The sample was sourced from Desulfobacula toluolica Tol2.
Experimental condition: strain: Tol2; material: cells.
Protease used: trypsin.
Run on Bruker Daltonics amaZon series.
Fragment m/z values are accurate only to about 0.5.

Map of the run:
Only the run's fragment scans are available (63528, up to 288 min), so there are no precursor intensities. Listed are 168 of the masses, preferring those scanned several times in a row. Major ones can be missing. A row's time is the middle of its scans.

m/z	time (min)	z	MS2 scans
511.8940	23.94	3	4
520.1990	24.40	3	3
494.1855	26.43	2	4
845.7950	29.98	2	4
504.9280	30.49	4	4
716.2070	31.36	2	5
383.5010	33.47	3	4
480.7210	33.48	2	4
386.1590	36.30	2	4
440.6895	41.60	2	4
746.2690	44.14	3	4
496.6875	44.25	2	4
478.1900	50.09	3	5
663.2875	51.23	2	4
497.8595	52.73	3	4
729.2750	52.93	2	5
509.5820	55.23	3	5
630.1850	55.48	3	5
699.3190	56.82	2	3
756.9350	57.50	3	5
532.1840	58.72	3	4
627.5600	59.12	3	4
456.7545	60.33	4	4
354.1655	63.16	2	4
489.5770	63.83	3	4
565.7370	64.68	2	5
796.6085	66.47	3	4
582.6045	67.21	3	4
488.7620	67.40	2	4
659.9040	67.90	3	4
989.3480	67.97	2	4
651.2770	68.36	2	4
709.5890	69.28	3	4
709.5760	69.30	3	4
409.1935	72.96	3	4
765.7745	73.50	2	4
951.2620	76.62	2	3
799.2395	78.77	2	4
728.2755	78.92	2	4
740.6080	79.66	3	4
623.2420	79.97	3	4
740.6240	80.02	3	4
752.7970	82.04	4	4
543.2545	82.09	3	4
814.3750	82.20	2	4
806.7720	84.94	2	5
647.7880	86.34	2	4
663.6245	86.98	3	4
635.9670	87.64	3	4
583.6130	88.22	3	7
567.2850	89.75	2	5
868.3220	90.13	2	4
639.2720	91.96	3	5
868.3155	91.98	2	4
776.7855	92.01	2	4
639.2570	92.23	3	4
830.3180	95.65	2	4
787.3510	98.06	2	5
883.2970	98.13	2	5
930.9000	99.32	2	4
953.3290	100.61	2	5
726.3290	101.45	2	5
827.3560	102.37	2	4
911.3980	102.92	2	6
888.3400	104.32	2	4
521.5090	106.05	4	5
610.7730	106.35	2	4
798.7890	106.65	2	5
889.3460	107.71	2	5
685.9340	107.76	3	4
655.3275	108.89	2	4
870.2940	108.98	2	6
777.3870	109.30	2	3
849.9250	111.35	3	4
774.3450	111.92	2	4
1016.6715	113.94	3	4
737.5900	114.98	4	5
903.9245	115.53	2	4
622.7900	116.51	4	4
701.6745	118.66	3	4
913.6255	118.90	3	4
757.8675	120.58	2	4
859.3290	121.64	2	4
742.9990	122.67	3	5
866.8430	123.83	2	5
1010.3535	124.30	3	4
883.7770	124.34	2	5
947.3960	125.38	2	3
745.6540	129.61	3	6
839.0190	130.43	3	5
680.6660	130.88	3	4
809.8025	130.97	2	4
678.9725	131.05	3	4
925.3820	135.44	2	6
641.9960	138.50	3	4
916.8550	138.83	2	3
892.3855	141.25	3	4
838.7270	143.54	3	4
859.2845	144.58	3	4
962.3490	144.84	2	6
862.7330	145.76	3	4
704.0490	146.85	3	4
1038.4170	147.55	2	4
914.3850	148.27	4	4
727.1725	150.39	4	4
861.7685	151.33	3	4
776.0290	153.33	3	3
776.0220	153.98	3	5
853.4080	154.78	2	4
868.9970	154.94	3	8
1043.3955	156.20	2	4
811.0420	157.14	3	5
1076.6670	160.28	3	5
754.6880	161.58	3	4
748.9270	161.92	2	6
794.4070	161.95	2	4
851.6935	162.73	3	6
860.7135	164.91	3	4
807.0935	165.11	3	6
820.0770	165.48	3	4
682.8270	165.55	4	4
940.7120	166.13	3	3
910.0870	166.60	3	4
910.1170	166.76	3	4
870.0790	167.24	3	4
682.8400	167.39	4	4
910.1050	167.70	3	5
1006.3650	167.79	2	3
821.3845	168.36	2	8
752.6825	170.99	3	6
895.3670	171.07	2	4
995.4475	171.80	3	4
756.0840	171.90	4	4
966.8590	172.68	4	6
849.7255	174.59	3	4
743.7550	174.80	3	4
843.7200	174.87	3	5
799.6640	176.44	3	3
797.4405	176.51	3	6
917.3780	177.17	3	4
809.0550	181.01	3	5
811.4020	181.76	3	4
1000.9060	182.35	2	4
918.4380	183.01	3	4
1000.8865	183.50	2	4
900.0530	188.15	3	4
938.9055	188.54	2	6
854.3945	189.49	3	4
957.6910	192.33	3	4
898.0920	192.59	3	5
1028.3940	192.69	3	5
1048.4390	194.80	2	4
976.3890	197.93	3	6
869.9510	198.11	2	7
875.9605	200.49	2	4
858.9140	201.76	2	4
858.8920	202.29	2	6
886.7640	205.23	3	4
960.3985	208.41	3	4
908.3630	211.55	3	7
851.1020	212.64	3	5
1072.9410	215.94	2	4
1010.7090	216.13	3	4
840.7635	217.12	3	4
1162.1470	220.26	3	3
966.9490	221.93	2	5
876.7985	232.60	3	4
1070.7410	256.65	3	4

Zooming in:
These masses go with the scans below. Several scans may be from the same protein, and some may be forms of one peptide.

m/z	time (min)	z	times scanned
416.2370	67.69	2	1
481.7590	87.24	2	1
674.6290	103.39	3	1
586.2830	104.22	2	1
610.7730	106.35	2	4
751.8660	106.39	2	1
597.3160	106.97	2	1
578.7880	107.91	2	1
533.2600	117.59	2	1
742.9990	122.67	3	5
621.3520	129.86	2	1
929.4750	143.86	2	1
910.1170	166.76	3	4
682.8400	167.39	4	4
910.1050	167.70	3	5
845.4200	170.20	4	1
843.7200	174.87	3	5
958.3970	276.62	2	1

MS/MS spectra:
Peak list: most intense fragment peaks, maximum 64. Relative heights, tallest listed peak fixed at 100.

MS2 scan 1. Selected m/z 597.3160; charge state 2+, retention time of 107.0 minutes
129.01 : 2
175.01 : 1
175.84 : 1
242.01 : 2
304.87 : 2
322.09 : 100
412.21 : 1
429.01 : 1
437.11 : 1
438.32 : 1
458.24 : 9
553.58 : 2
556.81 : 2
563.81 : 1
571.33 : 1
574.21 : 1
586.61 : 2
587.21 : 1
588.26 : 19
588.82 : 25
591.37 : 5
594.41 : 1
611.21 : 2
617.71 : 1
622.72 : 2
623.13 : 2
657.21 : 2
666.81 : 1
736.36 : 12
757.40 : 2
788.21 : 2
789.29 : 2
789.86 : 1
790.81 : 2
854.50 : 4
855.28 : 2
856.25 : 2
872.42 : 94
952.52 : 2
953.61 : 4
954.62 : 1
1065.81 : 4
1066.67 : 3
Fragment assignments: 322.09 = y2; 458.24 = b4; 571.33 = b5; 588.26 = prec-H2O(2+); 623.13 = y4; 736.36 = y5; 757.40 = b6; 854.50 = b7-H2O; 872.42 = b7
Match: KLTDLWDFR
Match probability: 99%

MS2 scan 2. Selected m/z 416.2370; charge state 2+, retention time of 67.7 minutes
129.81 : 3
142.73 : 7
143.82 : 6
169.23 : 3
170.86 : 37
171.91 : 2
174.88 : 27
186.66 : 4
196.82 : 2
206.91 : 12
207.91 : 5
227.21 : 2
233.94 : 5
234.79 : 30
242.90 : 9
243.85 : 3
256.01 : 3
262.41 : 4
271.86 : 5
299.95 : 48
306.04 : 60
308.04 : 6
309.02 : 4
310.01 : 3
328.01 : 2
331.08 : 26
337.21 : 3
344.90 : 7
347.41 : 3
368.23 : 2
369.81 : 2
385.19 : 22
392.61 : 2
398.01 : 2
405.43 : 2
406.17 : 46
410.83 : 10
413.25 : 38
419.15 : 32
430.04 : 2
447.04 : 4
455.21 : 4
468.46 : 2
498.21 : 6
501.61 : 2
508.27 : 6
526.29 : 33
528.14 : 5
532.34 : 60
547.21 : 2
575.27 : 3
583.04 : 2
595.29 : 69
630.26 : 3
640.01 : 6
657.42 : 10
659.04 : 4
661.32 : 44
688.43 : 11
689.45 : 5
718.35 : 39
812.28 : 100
Fragment assignments: 170.86 = b2; 174.88 = y1; 299.95 = b3; 306.04 = y2; 331.08 = y5(2+); 385.19 = a4; 413.25 = b4; 419.15 = y3; 508.27 = b5-H2O; 526.29 = b5; 532.34 = y4; 657.42 = b6; 661.32 = y5; 718.35 = y6
Match: LGELIMR
Match probability: 99%

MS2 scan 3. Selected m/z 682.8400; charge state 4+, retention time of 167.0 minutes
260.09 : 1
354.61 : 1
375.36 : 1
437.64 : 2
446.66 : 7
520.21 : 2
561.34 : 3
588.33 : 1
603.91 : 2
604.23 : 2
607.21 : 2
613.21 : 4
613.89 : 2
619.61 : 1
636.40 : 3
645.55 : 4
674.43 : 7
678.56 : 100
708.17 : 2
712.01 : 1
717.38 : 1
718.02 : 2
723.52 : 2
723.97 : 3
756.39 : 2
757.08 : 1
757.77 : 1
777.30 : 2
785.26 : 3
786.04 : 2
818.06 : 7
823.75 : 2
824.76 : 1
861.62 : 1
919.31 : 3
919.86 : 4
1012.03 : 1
Fragment assignments: 446.66 = y8(2+); 561.34 = y5; 613.21 = b16(3+); 636.40 = a6; 645.55 = b17(3+); 674.43 = b18(3+); 678.56 = prec-H2O(4+); 919.31 = b16(2+)
Match: AKHETPFLDQLESGPWPSFVSDLK
Match probability: 90%

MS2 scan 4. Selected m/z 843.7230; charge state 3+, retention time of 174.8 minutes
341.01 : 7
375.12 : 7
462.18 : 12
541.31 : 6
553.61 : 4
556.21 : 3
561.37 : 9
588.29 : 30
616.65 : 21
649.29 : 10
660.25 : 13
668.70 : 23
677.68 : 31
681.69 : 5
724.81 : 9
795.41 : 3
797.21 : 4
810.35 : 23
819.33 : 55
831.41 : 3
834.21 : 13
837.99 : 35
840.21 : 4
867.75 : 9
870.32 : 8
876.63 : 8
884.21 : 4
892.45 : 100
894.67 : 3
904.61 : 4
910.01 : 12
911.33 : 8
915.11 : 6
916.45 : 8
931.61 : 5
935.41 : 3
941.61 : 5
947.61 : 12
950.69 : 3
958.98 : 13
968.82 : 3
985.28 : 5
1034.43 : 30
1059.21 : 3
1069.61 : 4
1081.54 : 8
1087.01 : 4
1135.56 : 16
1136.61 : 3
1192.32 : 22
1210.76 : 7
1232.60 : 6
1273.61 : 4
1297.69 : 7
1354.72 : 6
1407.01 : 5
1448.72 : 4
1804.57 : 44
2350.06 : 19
Fragment assignments: 375.12 = y3; 462.18 = y4; 541.31 = b9(2+); 561.37 = y5; 588.29 = y10(2+); 616.65 = y11(2+); 649.29 = b11(2+); 660.25 = y12(2+); 668.70 = b12-H2O(2+); 677.68 = b12(2+); 724.81 = y13(2+); 795.41 = y7; 810.35 = b14-H2O(2+); 819.33 = b14(2+); 837.99 = prec-H2O(3+); 840.21 = b7; 867.75 = b15(2+); 892.45 = y8; 911.33 = b16(2+); 985.28 = b17(2+); 1034.43 = b18(2+); 1135.56 = b20(2+); 1192.32 = b21(2+); 1210.76 = b10; 1232.60 = y11; 1297.69 = b11; 1354.72 = b12; 1448.72 = y13; 1804.57 = y16
Match: HETPFLDQLESGPWPSFVSDLK
Match probability: 99%

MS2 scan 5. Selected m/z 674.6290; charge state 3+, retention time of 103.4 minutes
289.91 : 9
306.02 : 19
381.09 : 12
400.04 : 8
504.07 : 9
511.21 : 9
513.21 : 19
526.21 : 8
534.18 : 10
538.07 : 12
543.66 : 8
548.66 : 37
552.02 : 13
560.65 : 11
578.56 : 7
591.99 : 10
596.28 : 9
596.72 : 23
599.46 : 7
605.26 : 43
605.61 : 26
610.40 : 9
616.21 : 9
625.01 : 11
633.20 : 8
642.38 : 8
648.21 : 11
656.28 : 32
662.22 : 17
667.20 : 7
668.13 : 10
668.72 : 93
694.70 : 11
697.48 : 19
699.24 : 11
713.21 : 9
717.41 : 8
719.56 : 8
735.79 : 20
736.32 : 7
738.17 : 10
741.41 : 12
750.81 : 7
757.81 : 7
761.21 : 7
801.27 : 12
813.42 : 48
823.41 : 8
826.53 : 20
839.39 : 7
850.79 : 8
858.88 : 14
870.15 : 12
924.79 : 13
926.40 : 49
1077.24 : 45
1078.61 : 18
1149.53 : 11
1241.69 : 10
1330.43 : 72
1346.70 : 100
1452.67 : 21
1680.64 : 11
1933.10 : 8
Fragment assignments: 306.02 = y2; 504.07 = b9-H2O(2+); 513.21 = b9(2+); 534.18 = y4-H2O; 548.66 = b10(2+); 552.02 = y4; 591.99 = y10(2+); 596.28 = b11-H2O(2+); 605.26 = b11(2+); 648.21 = y5-H2O; 668.72 = prec-H2O(3+); 713.21 = y12(2+); 735.79 = b13(2+); 801.27 = b14(2+); 813.42 = y6; 839.39 = b7; 858.88 = b15(2+); 924.79 = b16(2+); 926.40 = y7; 1452.67 = b13-H2O
Match: EHSDKELDAAIFNMDMR
Match probability: 98%

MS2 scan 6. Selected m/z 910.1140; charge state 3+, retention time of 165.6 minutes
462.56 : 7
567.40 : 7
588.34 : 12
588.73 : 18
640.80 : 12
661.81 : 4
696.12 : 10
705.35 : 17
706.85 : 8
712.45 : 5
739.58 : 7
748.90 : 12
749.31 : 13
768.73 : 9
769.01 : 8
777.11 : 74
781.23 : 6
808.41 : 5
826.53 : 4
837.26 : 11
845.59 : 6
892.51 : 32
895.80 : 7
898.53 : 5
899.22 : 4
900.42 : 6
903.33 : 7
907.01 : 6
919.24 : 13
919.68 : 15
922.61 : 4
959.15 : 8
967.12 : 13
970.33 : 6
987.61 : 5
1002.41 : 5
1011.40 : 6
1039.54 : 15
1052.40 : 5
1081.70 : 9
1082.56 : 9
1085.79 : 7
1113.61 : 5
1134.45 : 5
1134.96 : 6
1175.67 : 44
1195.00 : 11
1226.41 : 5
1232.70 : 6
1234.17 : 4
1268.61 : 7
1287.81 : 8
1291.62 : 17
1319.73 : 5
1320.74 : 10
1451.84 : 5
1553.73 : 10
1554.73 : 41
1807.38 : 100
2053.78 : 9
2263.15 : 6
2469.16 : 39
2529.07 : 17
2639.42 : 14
Compared with scan 4, this peptide measures about 199.17 Da heavier. Recurring here: scan 4's y8, y10(2+) and y11. Moved by the same mass, divided by the ion's charge: scan 4's b7 to 1039.54 (b9 here), b9(2+) to 640.80 (b11(2+) here), b11(2+) to 749.31 (b13(2+) here), b12 to 1553.73 (b14 here), b12(2+) to 777.11 (b14(2+) here).
Fragment assignments: 567.40 = b5; 588.73 = y10(2+); 640.80 = b11(2+); 705.35 = b12(2+); 749.31 = b13(2+); 768.73 = b14-H2O(2+) or b14-NH3(2+); 777.11 = b14(2+); 845.59 = y15(2+); 892.51 = y8; 919.24 = b16(2+); 1039.54 = b9; 1081.70 = y19(2+); 1175.67 = y10; 1232.70 = y11; 1291.62 = b23(2+); 1319.73 = y12; 1553.73 = b14; 2263.15 = y20; 2469.16 = b22; 2529.07 = y22
Match: AKHETPFLDQLESGPWPSFVSDLK
Match probability: 99%

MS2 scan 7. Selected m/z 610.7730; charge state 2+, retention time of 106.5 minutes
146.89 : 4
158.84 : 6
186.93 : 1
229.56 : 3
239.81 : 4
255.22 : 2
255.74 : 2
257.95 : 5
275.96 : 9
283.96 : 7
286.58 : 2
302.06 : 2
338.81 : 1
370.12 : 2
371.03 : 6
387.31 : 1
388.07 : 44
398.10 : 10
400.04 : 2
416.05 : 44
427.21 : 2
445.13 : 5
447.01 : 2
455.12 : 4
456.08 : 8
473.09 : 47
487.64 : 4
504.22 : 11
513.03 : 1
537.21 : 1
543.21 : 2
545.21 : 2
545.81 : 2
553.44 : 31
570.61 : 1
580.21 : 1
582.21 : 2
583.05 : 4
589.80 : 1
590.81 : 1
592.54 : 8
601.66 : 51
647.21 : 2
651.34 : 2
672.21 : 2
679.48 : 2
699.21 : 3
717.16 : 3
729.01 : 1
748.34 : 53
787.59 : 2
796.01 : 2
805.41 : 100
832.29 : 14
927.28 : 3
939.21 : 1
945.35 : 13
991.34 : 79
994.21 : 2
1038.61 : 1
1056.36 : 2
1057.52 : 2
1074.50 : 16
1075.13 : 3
Fragment assignments: 275.96 = y2; 388.07 = a4; 398.10 = b4-H2O; 416.05 = b4; 445.13 = a5; 455.12 = b5-H2O; 456.08 = b5-NH3; 473.09 = b5; 504.22 = y4; 601.66 = prec-H2O(2+); 651.34 = y5; 699.21 = b7-H2O; 717.16 = b7; 748.34 = y6; 805.41 = y7; 832.29 = b8; 927.28 = b9-H2O; 945.35 = b9; 991.34 = y8; 1074.50 = b10
Match: GGDWGPFDIEK
Match probability: 99%

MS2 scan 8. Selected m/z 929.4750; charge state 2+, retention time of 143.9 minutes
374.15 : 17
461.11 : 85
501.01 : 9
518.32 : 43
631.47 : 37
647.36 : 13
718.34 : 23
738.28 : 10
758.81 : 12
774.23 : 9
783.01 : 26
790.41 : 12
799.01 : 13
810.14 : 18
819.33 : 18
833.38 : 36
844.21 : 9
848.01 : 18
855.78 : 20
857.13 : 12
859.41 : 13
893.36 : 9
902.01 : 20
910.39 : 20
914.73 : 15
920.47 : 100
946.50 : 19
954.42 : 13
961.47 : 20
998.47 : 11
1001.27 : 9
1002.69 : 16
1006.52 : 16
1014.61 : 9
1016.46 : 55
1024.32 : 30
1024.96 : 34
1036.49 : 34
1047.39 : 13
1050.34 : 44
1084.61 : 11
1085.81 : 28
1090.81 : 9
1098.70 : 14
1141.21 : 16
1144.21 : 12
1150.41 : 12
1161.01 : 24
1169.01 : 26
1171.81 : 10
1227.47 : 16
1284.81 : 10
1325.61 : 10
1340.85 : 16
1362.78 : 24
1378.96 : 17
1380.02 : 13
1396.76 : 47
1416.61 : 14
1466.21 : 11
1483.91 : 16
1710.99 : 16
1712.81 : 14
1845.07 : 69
Fragment assignments: 374.15 = y3; 461.11 = y4 or b4; 518.32 = y5; 631.47 = y6; 647.36 = b6; 718.34 = y7; 810.14 = b7; 833.38 = y8; 893.36 = b8-H2O; 946.50 = y9; 1006.52 = b9-H2O; 1047.39 = y10; 1325.61 = y12; 1396.76 = y13; 1483.91 = b14; 1710.99 = b16
Match: IISFADYTIDSIGSQVK selected as M+1
Match probability: 99%

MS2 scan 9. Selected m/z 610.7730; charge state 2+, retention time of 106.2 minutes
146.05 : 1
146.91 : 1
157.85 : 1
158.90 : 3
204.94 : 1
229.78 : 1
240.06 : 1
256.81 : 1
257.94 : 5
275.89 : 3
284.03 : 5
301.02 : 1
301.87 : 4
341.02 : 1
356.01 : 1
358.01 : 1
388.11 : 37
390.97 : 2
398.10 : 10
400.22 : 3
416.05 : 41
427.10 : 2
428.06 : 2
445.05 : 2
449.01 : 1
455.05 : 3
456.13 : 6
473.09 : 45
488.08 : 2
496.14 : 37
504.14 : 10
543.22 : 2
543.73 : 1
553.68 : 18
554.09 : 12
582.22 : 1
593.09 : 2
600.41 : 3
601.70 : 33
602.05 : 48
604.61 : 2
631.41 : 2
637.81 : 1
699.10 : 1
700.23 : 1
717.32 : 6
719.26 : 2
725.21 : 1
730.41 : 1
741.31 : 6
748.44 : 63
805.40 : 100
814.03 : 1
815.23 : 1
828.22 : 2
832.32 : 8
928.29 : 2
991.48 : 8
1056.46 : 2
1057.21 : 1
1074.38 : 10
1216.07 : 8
The same precursor as scan 7 and at about the same time. Shared peaks include that scan's b5, b7, b8, b10, y4, y6, y7 and y8.
Fragment assignments: 158.90 = imm(W); 388.11 = a4; 398.10 = b4-H2O; 416.05 = b4; 455.05 = b5-H2O; 456.13 = b5-NH3; 473.09 = b5; 496.14 = y8(2+); 504.14 = y4; 553.68 = y9(2+); 602.05 = prec-H2O(2+); 717.32 = b7; 748.44 = y6; 805.40 = y7; 832.32 = b8; 991.48 = y8; 1056.46 = b10-H2O; 1074.38 = b10
Match: GGDWGPFDIEK
Match probability: 99%

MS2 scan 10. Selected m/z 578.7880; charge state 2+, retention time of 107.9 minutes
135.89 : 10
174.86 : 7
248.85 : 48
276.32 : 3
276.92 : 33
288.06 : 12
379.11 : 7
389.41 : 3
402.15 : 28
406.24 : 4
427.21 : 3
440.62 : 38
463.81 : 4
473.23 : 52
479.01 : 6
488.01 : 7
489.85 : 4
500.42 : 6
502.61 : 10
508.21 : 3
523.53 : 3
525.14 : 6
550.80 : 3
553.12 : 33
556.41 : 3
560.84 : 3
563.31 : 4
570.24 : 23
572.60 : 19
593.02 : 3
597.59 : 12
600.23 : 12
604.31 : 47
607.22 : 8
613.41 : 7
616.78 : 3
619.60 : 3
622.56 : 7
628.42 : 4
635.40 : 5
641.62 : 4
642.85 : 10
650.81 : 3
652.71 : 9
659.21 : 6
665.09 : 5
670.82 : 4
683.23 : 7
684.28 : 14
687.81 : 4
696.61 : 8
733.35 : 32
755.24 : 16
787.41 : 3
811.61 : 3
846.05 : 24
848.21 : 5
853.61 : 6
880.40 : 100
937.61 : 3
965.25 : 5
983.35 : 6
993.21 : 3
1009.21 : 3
Fragment assignments: 174.86 = y1; 248.85 = a2; 276.92 = b2; 288.06 = y2; 402.15 = y3; 406.24 = b3-H2O; 440.62 = y7(2+); 473.23 = y4; 525.14 = a4; 553.12 = b4; 604.31 = y5; 684.28 = b5; 733.35 = y6; 755.24 = b6; 880.40 = y7
Match: YLFEMANIR
Match probability: 99%

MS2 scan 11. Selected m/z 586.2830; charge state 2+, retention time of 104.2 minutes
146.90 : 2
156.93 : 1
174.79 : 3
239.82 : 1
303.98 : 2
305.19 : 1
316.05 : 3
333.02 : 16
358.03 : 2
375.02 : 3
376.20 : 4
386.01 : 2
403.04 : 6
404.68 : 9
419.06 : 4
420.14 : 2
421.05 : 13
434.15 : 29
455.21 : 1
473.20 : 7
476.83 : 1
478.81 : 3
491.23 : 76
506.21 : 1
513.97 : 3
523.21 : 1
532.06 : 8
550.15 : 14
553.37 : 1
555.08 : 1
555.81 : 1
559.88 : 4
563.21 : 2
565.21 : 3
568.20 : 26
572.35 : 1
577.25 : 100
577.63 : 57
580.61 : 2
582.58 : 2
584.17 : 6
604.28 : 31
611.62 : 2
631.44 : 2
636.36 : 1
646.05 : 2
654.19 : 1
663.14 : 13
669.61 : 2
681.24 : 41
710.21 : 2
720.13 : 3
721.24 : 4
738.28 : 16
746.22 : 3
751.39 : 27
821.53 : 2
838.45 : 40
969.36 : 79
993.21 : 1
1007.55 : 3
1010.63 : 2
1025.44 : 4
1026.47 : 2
Fragment assignments: 316.05 = b3-H2O; 333.02 = y2; 376.20 = y6(2+); 403.04 = b4-H2O; 421.05 = b4; 434.15 = y3; 473.20 = y4-H2O; 491.23 = y4; 550.15 = b5-H2O; 568.20 = b5; 577.25 = prec-H2O(2+); 604.28 = y5; 663.14 = b6-H2O; 681.24 = b6; 720.13 = b7-H2O; 721.24 = b7-NH3; 738.28 = b7; 751.39 = y6; 838.45 = y7; 969.36 = y8; 1025.44 = b9; 1026.47 = b9 M+1
Match: SDMSFIGTWK
Match probability: 99%

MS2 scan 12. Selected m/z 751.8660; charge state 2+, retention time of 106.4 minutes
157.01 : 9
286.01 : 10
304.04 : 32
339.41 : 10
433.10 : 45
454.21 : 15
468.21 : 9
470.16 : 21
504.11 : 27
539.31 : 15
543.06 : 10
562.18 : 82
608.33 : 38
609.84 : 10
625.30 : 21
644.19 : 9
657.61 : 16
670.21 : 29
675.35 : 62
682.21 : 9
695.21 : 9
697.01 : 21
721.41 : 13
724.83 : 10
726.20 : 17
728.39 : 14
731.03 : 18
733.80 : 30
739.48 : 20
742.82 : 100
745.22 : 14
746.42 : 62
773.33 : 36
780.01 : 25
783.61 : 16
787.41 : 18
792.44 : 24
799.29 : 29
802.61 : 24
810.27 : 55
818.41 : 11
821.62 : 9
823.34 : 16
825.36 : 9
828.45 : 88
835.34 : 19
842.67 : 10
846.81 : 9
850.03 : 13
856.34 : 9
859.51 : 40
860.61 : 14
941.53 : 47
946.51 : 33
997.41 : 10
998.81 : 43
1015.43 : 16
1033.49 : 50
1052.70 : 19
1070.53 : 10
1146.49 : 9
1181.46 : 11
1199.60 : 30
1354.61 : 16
Fragment assignments: 157.01 = y1-H2O; 286.01 = b3; 304.04 = y2; 433.10 = y3; 470.16 = b5; 539.31 = b6-H2O; 562.18 = y4; 644.19 = b7; 675.35 = y5; 728.39 = y6-H2O; 739.48 = b8-H2O; 742.82 = prec-H2O(2+); 746.42 = y6; 828.45 = b9; 859.51 = y7; 860.61 = y7 M+1; 941.53 = b10; 946.51 = y8; 1033.49 = y9; 1070.53 = b11; 1146.49 = y10; 1199.60 = b12
Match: IGDALSSLALEEER
Match probability: 99%

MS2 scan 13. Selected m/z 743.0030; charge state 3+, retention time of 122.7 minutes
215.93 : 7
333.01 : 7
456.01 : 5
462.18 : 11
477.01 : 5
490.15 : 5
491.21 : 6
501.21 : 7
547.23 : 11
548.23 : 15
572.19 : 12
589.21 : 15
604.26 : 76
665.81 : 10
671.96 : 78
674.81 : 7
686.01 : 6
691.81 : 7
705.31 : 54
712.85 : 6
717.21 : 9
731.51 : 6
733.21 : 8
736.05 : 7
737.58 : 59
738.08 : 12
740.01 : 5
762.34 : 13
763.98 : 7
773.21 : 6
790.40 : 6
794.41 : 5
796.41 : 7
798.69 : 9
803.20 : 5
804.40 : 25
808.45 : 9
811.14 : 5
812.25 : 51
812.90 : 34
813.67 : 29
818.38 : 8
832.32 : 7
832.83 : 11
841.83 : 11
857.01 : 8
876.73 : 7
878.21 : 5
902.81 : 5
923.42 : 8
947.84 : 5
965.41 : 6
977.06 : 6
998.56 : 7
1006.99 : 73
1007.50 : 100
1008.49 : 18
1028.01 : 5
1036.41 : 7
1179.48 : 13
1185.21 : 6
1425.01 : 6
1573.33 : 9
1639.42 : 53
Fragment assignments: 215.93 = b2; 462.18 = b7(2+); 490.15 = y3; 547.23 = y4; 572.19 = b5-NH3; 589.21 = b5 or y10(2+); 604.26 = y5; 705.31 = y6; 762.34 = b12(2+); 804.40 = y7; 812.25 = b13(2+); 1179.48 = b9
Match: TNPYIFWKEDEVTGGWER
Match probability: 99%

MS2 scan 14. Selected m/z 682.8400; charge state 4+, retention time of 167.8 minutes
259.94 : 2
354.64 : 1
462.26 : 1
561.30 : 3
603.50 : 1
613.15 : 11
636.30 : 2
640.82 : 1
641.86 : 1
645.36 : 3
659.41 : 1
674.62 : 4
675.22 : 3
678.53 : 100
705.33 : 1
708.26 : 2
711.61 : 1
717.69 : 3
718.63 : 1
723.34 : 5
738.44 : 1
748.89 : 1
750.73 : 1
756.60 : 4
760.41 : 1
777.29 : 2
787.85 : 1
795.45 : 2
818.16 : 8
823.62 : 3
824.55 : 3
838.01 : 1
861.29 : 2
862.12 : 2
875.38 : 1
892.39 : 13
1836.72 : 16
The same precursor as scan 3. Recurring here: that scan's b16(3+), b17(3+), b18(3+) and y5.
Fragment assignments: 259.94 = y2; 561.30 = y5; 613.15 = b16(3+); 645.36 = b17(3+); 674.62 = b18(3+); 678.53 = prec-H2O(4+); 723.34 = b19(3+); 756.60 = b20(3+); 818.16 = b22-NH3(3+) or b22-H2O(3+); 823.62 = b22(3+); 892.39 = y8; 1836.72 = b16
Match: AKHETPFLDQLESGPWPSFVSDLK
Match probability: 90%

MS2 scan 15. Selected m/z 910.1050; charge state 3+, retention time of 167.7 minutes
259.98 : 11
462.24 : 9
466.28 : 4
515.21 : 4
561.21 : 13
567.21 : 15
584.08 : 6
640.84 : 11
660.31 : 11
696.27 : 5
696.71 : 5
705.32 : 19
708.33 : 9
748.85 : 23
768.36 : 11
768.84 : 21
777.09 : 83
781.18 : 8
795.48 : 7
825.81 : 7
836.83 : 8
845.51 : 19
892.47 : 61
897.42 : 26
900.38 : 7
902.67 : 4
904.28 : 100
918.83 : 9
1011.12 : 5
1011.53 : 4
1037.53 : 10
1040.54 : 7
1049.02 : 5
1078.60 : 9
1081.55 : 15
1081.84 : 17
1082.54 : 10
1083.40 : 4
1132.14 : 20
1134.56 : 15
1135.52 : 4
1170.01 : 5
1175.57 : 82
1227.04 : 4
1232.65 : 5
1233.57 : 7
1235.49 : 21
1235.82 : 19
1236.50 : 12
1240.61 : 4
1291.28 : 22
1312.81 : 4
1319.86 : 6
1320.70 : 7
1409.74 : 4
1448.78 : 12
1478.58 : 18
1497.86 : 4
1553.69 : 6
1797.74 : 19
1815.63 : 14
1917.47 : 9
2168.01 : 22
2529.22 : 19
The same precursor as scan 6, but 2 min later. Shared peaks include that scan's b14(2+), b16(2+), y8, y10, y11, y15(2+), y19(2+) and y22.
Fragment assignments: 462.24 = y4; 466.28 = b4; 561.21 = y5; 567.21 = b5; 640.84 = b11(2+); 660.31 = y12(2+); 696.27 = b12-H2O(2+); 705.32 = b12(2+); 708.33 = y6; 748.85 = b13(2+); 768.36 = b14-H2O(2+); 777.09 = b14(2+); 781.18 = y14(2+); 795.48 = y7; 825.81 = b15(2+); 836.83 = y15-NH3(2+) or y15-H2O(2+); 845.51 = y15(2+); 892.47 = y8; 904.28 = prec-H2O(3+); 918.83 = b16(2+); 1011.12 = b18(2+); 1078.60 = y9; 1081.84 = y19(2+); 1132.14 = y20(2+); 1134.56 = b20(2+); 1175.57 = y10; 1232.65 = y11; 1235.49 = b22(2+); 1409.74 = b12; 1448.78 = y13; 1553.69 = b14; 2168.01 = b19; 2529.22 = y22
Match: AKHETPFLDQLESGPWPSFVSDLK
Match probability: 99%

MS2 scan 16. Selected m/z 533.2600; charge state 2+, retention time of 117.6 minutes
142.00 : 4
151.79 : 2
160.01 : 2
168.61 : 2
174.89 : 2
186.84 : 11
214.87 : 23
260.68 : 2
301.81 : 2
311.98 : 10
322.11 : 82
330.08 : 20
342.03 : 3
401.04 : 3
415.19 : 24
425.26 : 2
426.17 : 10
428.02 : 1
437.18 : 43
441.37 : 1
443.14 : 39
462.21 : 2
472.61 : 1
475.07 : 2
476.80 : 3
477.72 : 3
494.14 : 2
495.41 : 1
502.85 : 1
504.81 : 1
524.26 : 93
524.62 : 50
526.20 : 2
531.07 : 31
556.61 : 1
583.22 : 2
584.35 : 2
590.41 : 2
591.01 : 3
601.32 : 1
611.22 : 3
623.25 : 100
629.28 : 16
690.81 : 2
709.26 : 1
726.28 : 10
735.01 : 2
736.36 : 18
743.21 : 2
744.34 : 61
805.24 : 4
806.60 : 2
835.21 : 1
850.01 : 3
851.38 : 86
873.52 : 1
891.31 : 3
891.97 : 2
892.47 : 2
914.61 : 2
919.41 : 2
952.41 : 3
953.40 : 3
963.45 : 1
Relative to scan 1, this peptide measures about 128.11 Da lighter. Recurring here: scan 1's y2, y4 and y5. Shifted by that mass: that scan's b4 to 330.08 (b3 here), b5 to 443.14 (b4 here), b6 to 629.28 (b5 here), b7 to 744.34 (b6 here).
Fragment assignments: 311.98 = b3-H2O or y4(2+); 322.11 = y2; 330.08 = b3; 415.19 = a4; 425.26 = b4-H2O; 426.17 = y6(2+); 437.18 = y3; 443.14 = b4; 476.80 = y7(2+); 524.26 = prec-H2O(2+); 611.22 = b5-H2O; 623.25 = y4; 629.28 = b5; 726.28 = b6-H2O; 736.36 = y5; 744.34 = b6; 851.38 = y6; 891.31 = b7; 952.41 = y7
Match: LTDLWDFR
Match probability: 99%

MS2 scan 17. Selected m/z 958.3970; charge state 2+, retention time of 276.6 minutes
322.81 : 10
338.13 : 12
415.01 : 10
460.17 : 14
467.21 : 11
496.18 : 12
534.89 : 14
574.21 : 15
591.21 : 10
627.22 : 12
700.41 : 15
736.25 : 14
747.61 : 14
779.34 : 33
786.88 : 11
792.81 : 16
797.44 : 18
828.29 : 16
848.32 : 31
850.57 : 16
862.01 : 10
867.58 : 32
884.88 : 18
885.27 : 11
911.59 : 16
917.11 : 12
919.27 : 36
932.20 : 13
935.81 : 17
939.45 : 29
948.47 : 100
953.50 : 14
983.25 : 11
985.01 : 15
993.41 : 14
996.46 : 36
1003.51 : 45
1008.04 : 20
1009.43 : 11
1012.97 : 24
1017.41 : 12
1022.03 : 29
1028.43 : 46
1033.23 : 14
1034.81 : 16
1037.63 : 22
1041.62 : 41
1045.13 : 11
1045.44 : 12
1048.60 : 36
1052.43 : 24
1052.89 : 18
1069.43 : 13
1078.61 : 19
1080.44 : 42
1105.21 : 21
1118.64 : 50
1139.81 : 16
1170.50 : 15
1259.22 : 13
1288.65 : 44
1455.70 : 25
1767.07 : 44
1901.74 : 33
Fragment assignments: no assignments
Match: unidentified

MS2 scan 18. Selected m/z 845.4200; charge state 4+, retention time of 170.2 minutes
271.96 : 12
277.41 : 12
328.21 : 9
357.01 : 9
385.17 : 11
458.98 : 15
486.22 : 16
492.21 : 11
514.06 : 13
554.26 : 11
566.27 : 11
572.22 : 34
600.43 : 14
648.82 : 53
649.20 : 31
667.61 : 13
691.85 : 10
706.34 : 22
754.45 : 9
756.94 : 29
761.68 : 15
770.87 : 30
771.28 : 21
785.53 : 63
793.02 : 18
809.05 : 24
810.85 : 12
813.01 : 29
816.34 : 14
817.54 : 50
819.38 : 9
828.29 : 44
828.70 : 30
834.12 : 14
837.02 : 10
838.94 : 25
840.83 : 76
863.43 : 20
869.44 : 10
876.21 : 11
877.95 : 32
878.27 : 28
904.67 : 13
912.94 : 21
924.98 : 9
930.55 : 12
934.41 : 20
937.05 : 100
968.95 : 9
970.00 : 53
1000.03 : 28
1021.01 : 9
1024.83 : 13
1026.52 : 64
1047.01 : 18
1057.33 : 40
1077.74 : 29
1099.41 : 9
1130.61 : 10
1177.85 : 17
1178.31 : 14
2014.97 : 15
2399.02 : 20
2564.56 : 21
Fragment assignments: 492.21 = y9(2+); 554.26 = y5; 572.22 = b5; 648.82 = y12(2+); 706.34 = y13(2+); 754.45 = y7; 770.87 = y14(2+); 785.53 = y21(3+); 816.34 = b7; 819.38 = y15-NH3(2+) or y15-H2O(2+); 828.29 = y15(2+); 840.83 = prec-H2O(4+); 863.43 = b15(2+); 869.44 = y8; 924.98 = y17-H2O(2+); 934.41 = y17(2+); 1026.52 = b9; 1057.33 = y28(3+)
Match: IPFDVPFPLPEEMLVDENGKELDAEAQHAK
Match probability: 90%

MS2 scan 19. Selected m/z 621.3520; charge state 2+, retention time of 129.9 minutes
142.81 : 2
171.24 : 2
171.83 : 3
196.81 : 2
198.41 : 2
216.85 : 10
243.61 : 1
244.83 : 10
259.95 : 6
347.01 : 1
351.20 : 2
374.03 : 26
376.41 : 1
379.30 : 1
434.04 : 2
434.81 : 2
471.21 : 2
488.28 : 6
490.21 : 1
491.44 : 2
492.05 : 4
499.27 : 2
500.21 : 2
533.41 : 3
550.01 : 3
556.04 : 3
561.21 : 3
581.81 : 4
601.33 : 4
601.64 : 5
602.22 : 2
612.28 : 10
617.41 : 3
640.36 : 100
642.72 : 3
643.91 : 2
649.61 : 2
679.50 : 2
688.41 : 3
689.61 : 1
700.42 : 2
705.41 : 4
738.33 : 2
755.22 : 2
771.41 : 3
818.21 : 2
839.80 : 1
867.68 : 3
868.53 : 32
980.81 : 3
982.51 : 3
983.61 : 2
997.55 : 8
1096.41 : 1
Fragment assignments: 216.85 = a2; 244.83 = b2; 374.03 = b3; 488.28 = y4; 556.04 = y10(2+); 601.33 = y5; 612.28 = prec-H2O(2+); 700.42 = y6; 771.41 = y7; 867.68 = b8; 868.53 = y8; 982.51 = b9; 983.61 = b9 M+1; 997.55 = y9
Match: MLEPAVLIDIK
Match probability: 99%

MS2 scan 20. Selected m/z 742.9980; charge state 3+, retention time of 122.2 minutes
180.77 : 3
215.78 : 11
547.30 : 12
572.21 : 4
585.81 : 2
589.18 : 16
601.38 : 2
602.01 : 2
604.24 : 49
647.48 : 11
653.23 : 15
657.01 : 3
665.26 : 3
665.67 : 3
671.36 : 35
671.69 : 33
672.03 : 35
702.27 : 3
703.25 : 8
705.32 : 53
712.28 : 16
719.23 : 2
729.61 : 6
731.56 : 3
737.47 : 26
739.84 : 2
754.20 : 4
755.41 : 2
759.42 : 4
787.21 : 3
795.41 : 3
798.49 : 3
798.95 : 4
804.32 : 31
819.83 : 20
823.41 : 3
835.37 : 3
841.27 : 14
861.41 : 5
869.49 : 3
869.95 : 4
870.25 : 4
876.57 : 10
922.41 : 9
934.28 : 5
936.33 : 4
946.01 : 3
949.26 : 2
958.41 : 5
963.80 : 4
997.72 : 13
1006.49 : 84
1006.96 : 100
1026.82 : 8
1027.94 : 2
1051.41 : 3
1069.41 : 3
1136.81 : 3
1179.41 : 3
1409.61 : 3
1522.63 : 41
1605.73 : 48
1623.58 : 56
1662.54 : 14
Same precursor as scan 13 and at about the same time. Recurring here: scan 13's b9, y4, y5, y6 and y7.
Fragment assignments: 547.30 = y4; 572.21 = b5-NH3; 589.18 = b5 or y10(2+); 604.24 = y5; 647.48 = b10(2+); 653.23 = y11(2+); 671.36 = y16(3+); 703.25 = b11-H2O(2+); 705.32 = y6; 712.28 = b11(2+); 719.23 = b6-NH3; 787.21 = y7-NH3; 804.32 = y7; 819.83 = y13(2+); 841.27 = b14(2+); 869.49 = b15(2+); 876.57 = y14(2+); 922.41 = b7; 958.41 = y15(2+); 997.72 = y16-H2O(2+) or y16-NH3(2+); 1006.96 = y16(2+); 1026.82 = b17(2+); 1179.41 = b9; 1522.63 = b12; 1605.73 = b13-H2O; 1623.58 = b13
Match: TNPYIFWKEDEVTGGWER
Match probability: 99%

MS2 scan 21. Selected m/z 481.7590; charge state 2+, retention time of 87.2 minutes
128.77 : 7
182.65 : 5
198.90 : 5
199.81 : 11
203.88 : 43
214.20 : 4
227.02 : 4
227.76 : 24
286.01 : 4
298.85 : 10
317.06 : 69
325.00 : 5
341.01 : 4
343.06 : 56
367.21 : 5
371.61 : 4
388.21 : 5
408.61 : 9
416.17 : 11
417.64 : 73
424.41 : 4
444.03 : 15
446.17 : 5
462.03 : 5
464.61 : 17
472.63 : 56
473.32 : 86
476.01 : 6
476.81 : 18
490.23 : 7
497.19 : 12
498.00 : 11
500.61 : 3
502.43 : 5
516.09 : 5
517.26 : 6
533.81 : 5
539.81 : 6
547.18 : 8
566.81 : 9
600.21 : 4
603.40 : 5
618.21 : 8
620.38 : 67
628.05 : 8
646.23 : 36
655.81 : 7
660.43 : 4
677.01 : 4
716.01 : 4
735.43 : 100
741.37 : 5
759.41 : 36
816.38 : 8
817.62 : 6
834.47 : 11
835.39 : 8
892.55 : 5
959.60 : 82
Fragment assignments: 203.88 = y2; 317.06 = y3; 325.00 = b4-H2O; 343.06 = b4; 416.17 = y4; 417.64 = y8(2+); 446.17 = y9(2+); 472.63 = prec-H2O(2+); 473.32 = y5; 490.23 = b5; 547.18 = b6; 603.40 = y6-NH3; 620.38 = y6; 628.05 = b7-H2O; 646.23 = b7; 735.43 = y7; 741.37 = b8-H2O; 759.41 = b8; 816.38 = b9; 834.47 = y8
Match: AGVDFGVLGK
Match probability: 99%

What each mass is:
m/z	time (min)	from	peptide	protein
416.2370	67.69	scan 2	LGELIMR	dsrA
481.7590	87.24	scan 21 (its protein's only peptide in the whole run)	AGVDFGVLGK	fadF (rests on one peptide)
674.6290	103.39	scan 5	EHSDKELDAAIFNMDMR	hdlA10
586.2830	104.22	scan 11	SDMSFIGTWK	dsrA
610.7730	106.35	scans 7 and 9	GGDWGPFDIEK	dsrA
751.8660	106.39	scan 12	IGDALSSLALEEER	qmoB
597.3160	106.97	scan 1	KLTDLWDFR	dsrA
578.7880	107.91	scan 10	YLFEMANIR	hdlA10
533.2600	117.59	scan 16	LTDLWDFR	dsrA
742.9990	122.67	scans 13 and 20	TNPYIFWKEDEVTGGWER	dsrA
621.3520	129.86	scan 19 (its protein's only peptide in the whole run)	MLEPAVLIDIK	rpsC (rests on one peptide)
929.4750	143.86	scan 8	IISFADYTIDSIGSQVK selected as M+1	qmoB
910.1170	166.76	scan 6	AKHETPFLDQLESGPWPSFVSDLK	dsrA
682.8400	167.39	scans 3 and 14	AKHETPFLDQLESGPWPSFVSDLK	dsrA
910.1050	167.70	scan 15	AKHETPFLDQLESGPWPSFVSDLK	dsrA
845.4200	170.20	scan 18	IPFDVPFPLPEEMLVDENGKELDAEAQHAK	qmoB
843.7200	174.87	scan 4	HETPFLDQLESGPWPSFVSDLK	dsrA
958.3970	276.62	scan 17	unlabelled	-

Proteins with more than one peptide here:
- Scans 1, 2, 3, 4, 6, 7, 9, 11, 13, 14, 15, 16 and 20: 8 peptides of DsrA: sulfite reductase, dissimilatory-type, subunit alpha (dsrA, K0ND70). These scans cover residues 2-25, 117-125, 232-241, 270-280, 383-389 and 413-430 of its 441 residues.
- Scans 5 and 10: 2 peptides of HdlA10: heterodisulfide reductase-like protein, iron-sulfur subunit (hdlA10, K0NRD5). These scans cover residues 756-772 and 1015-1023 of its 1482 residues.
- Scans 8, 12 and 18: 3 peptides of QmoB: predicted quinone interacting membrane bound oxidoreductase, subunit B (qmoB, K0NFV0). These scans cover residues 250-279, 613-629 and 729-742 of its 778 residues.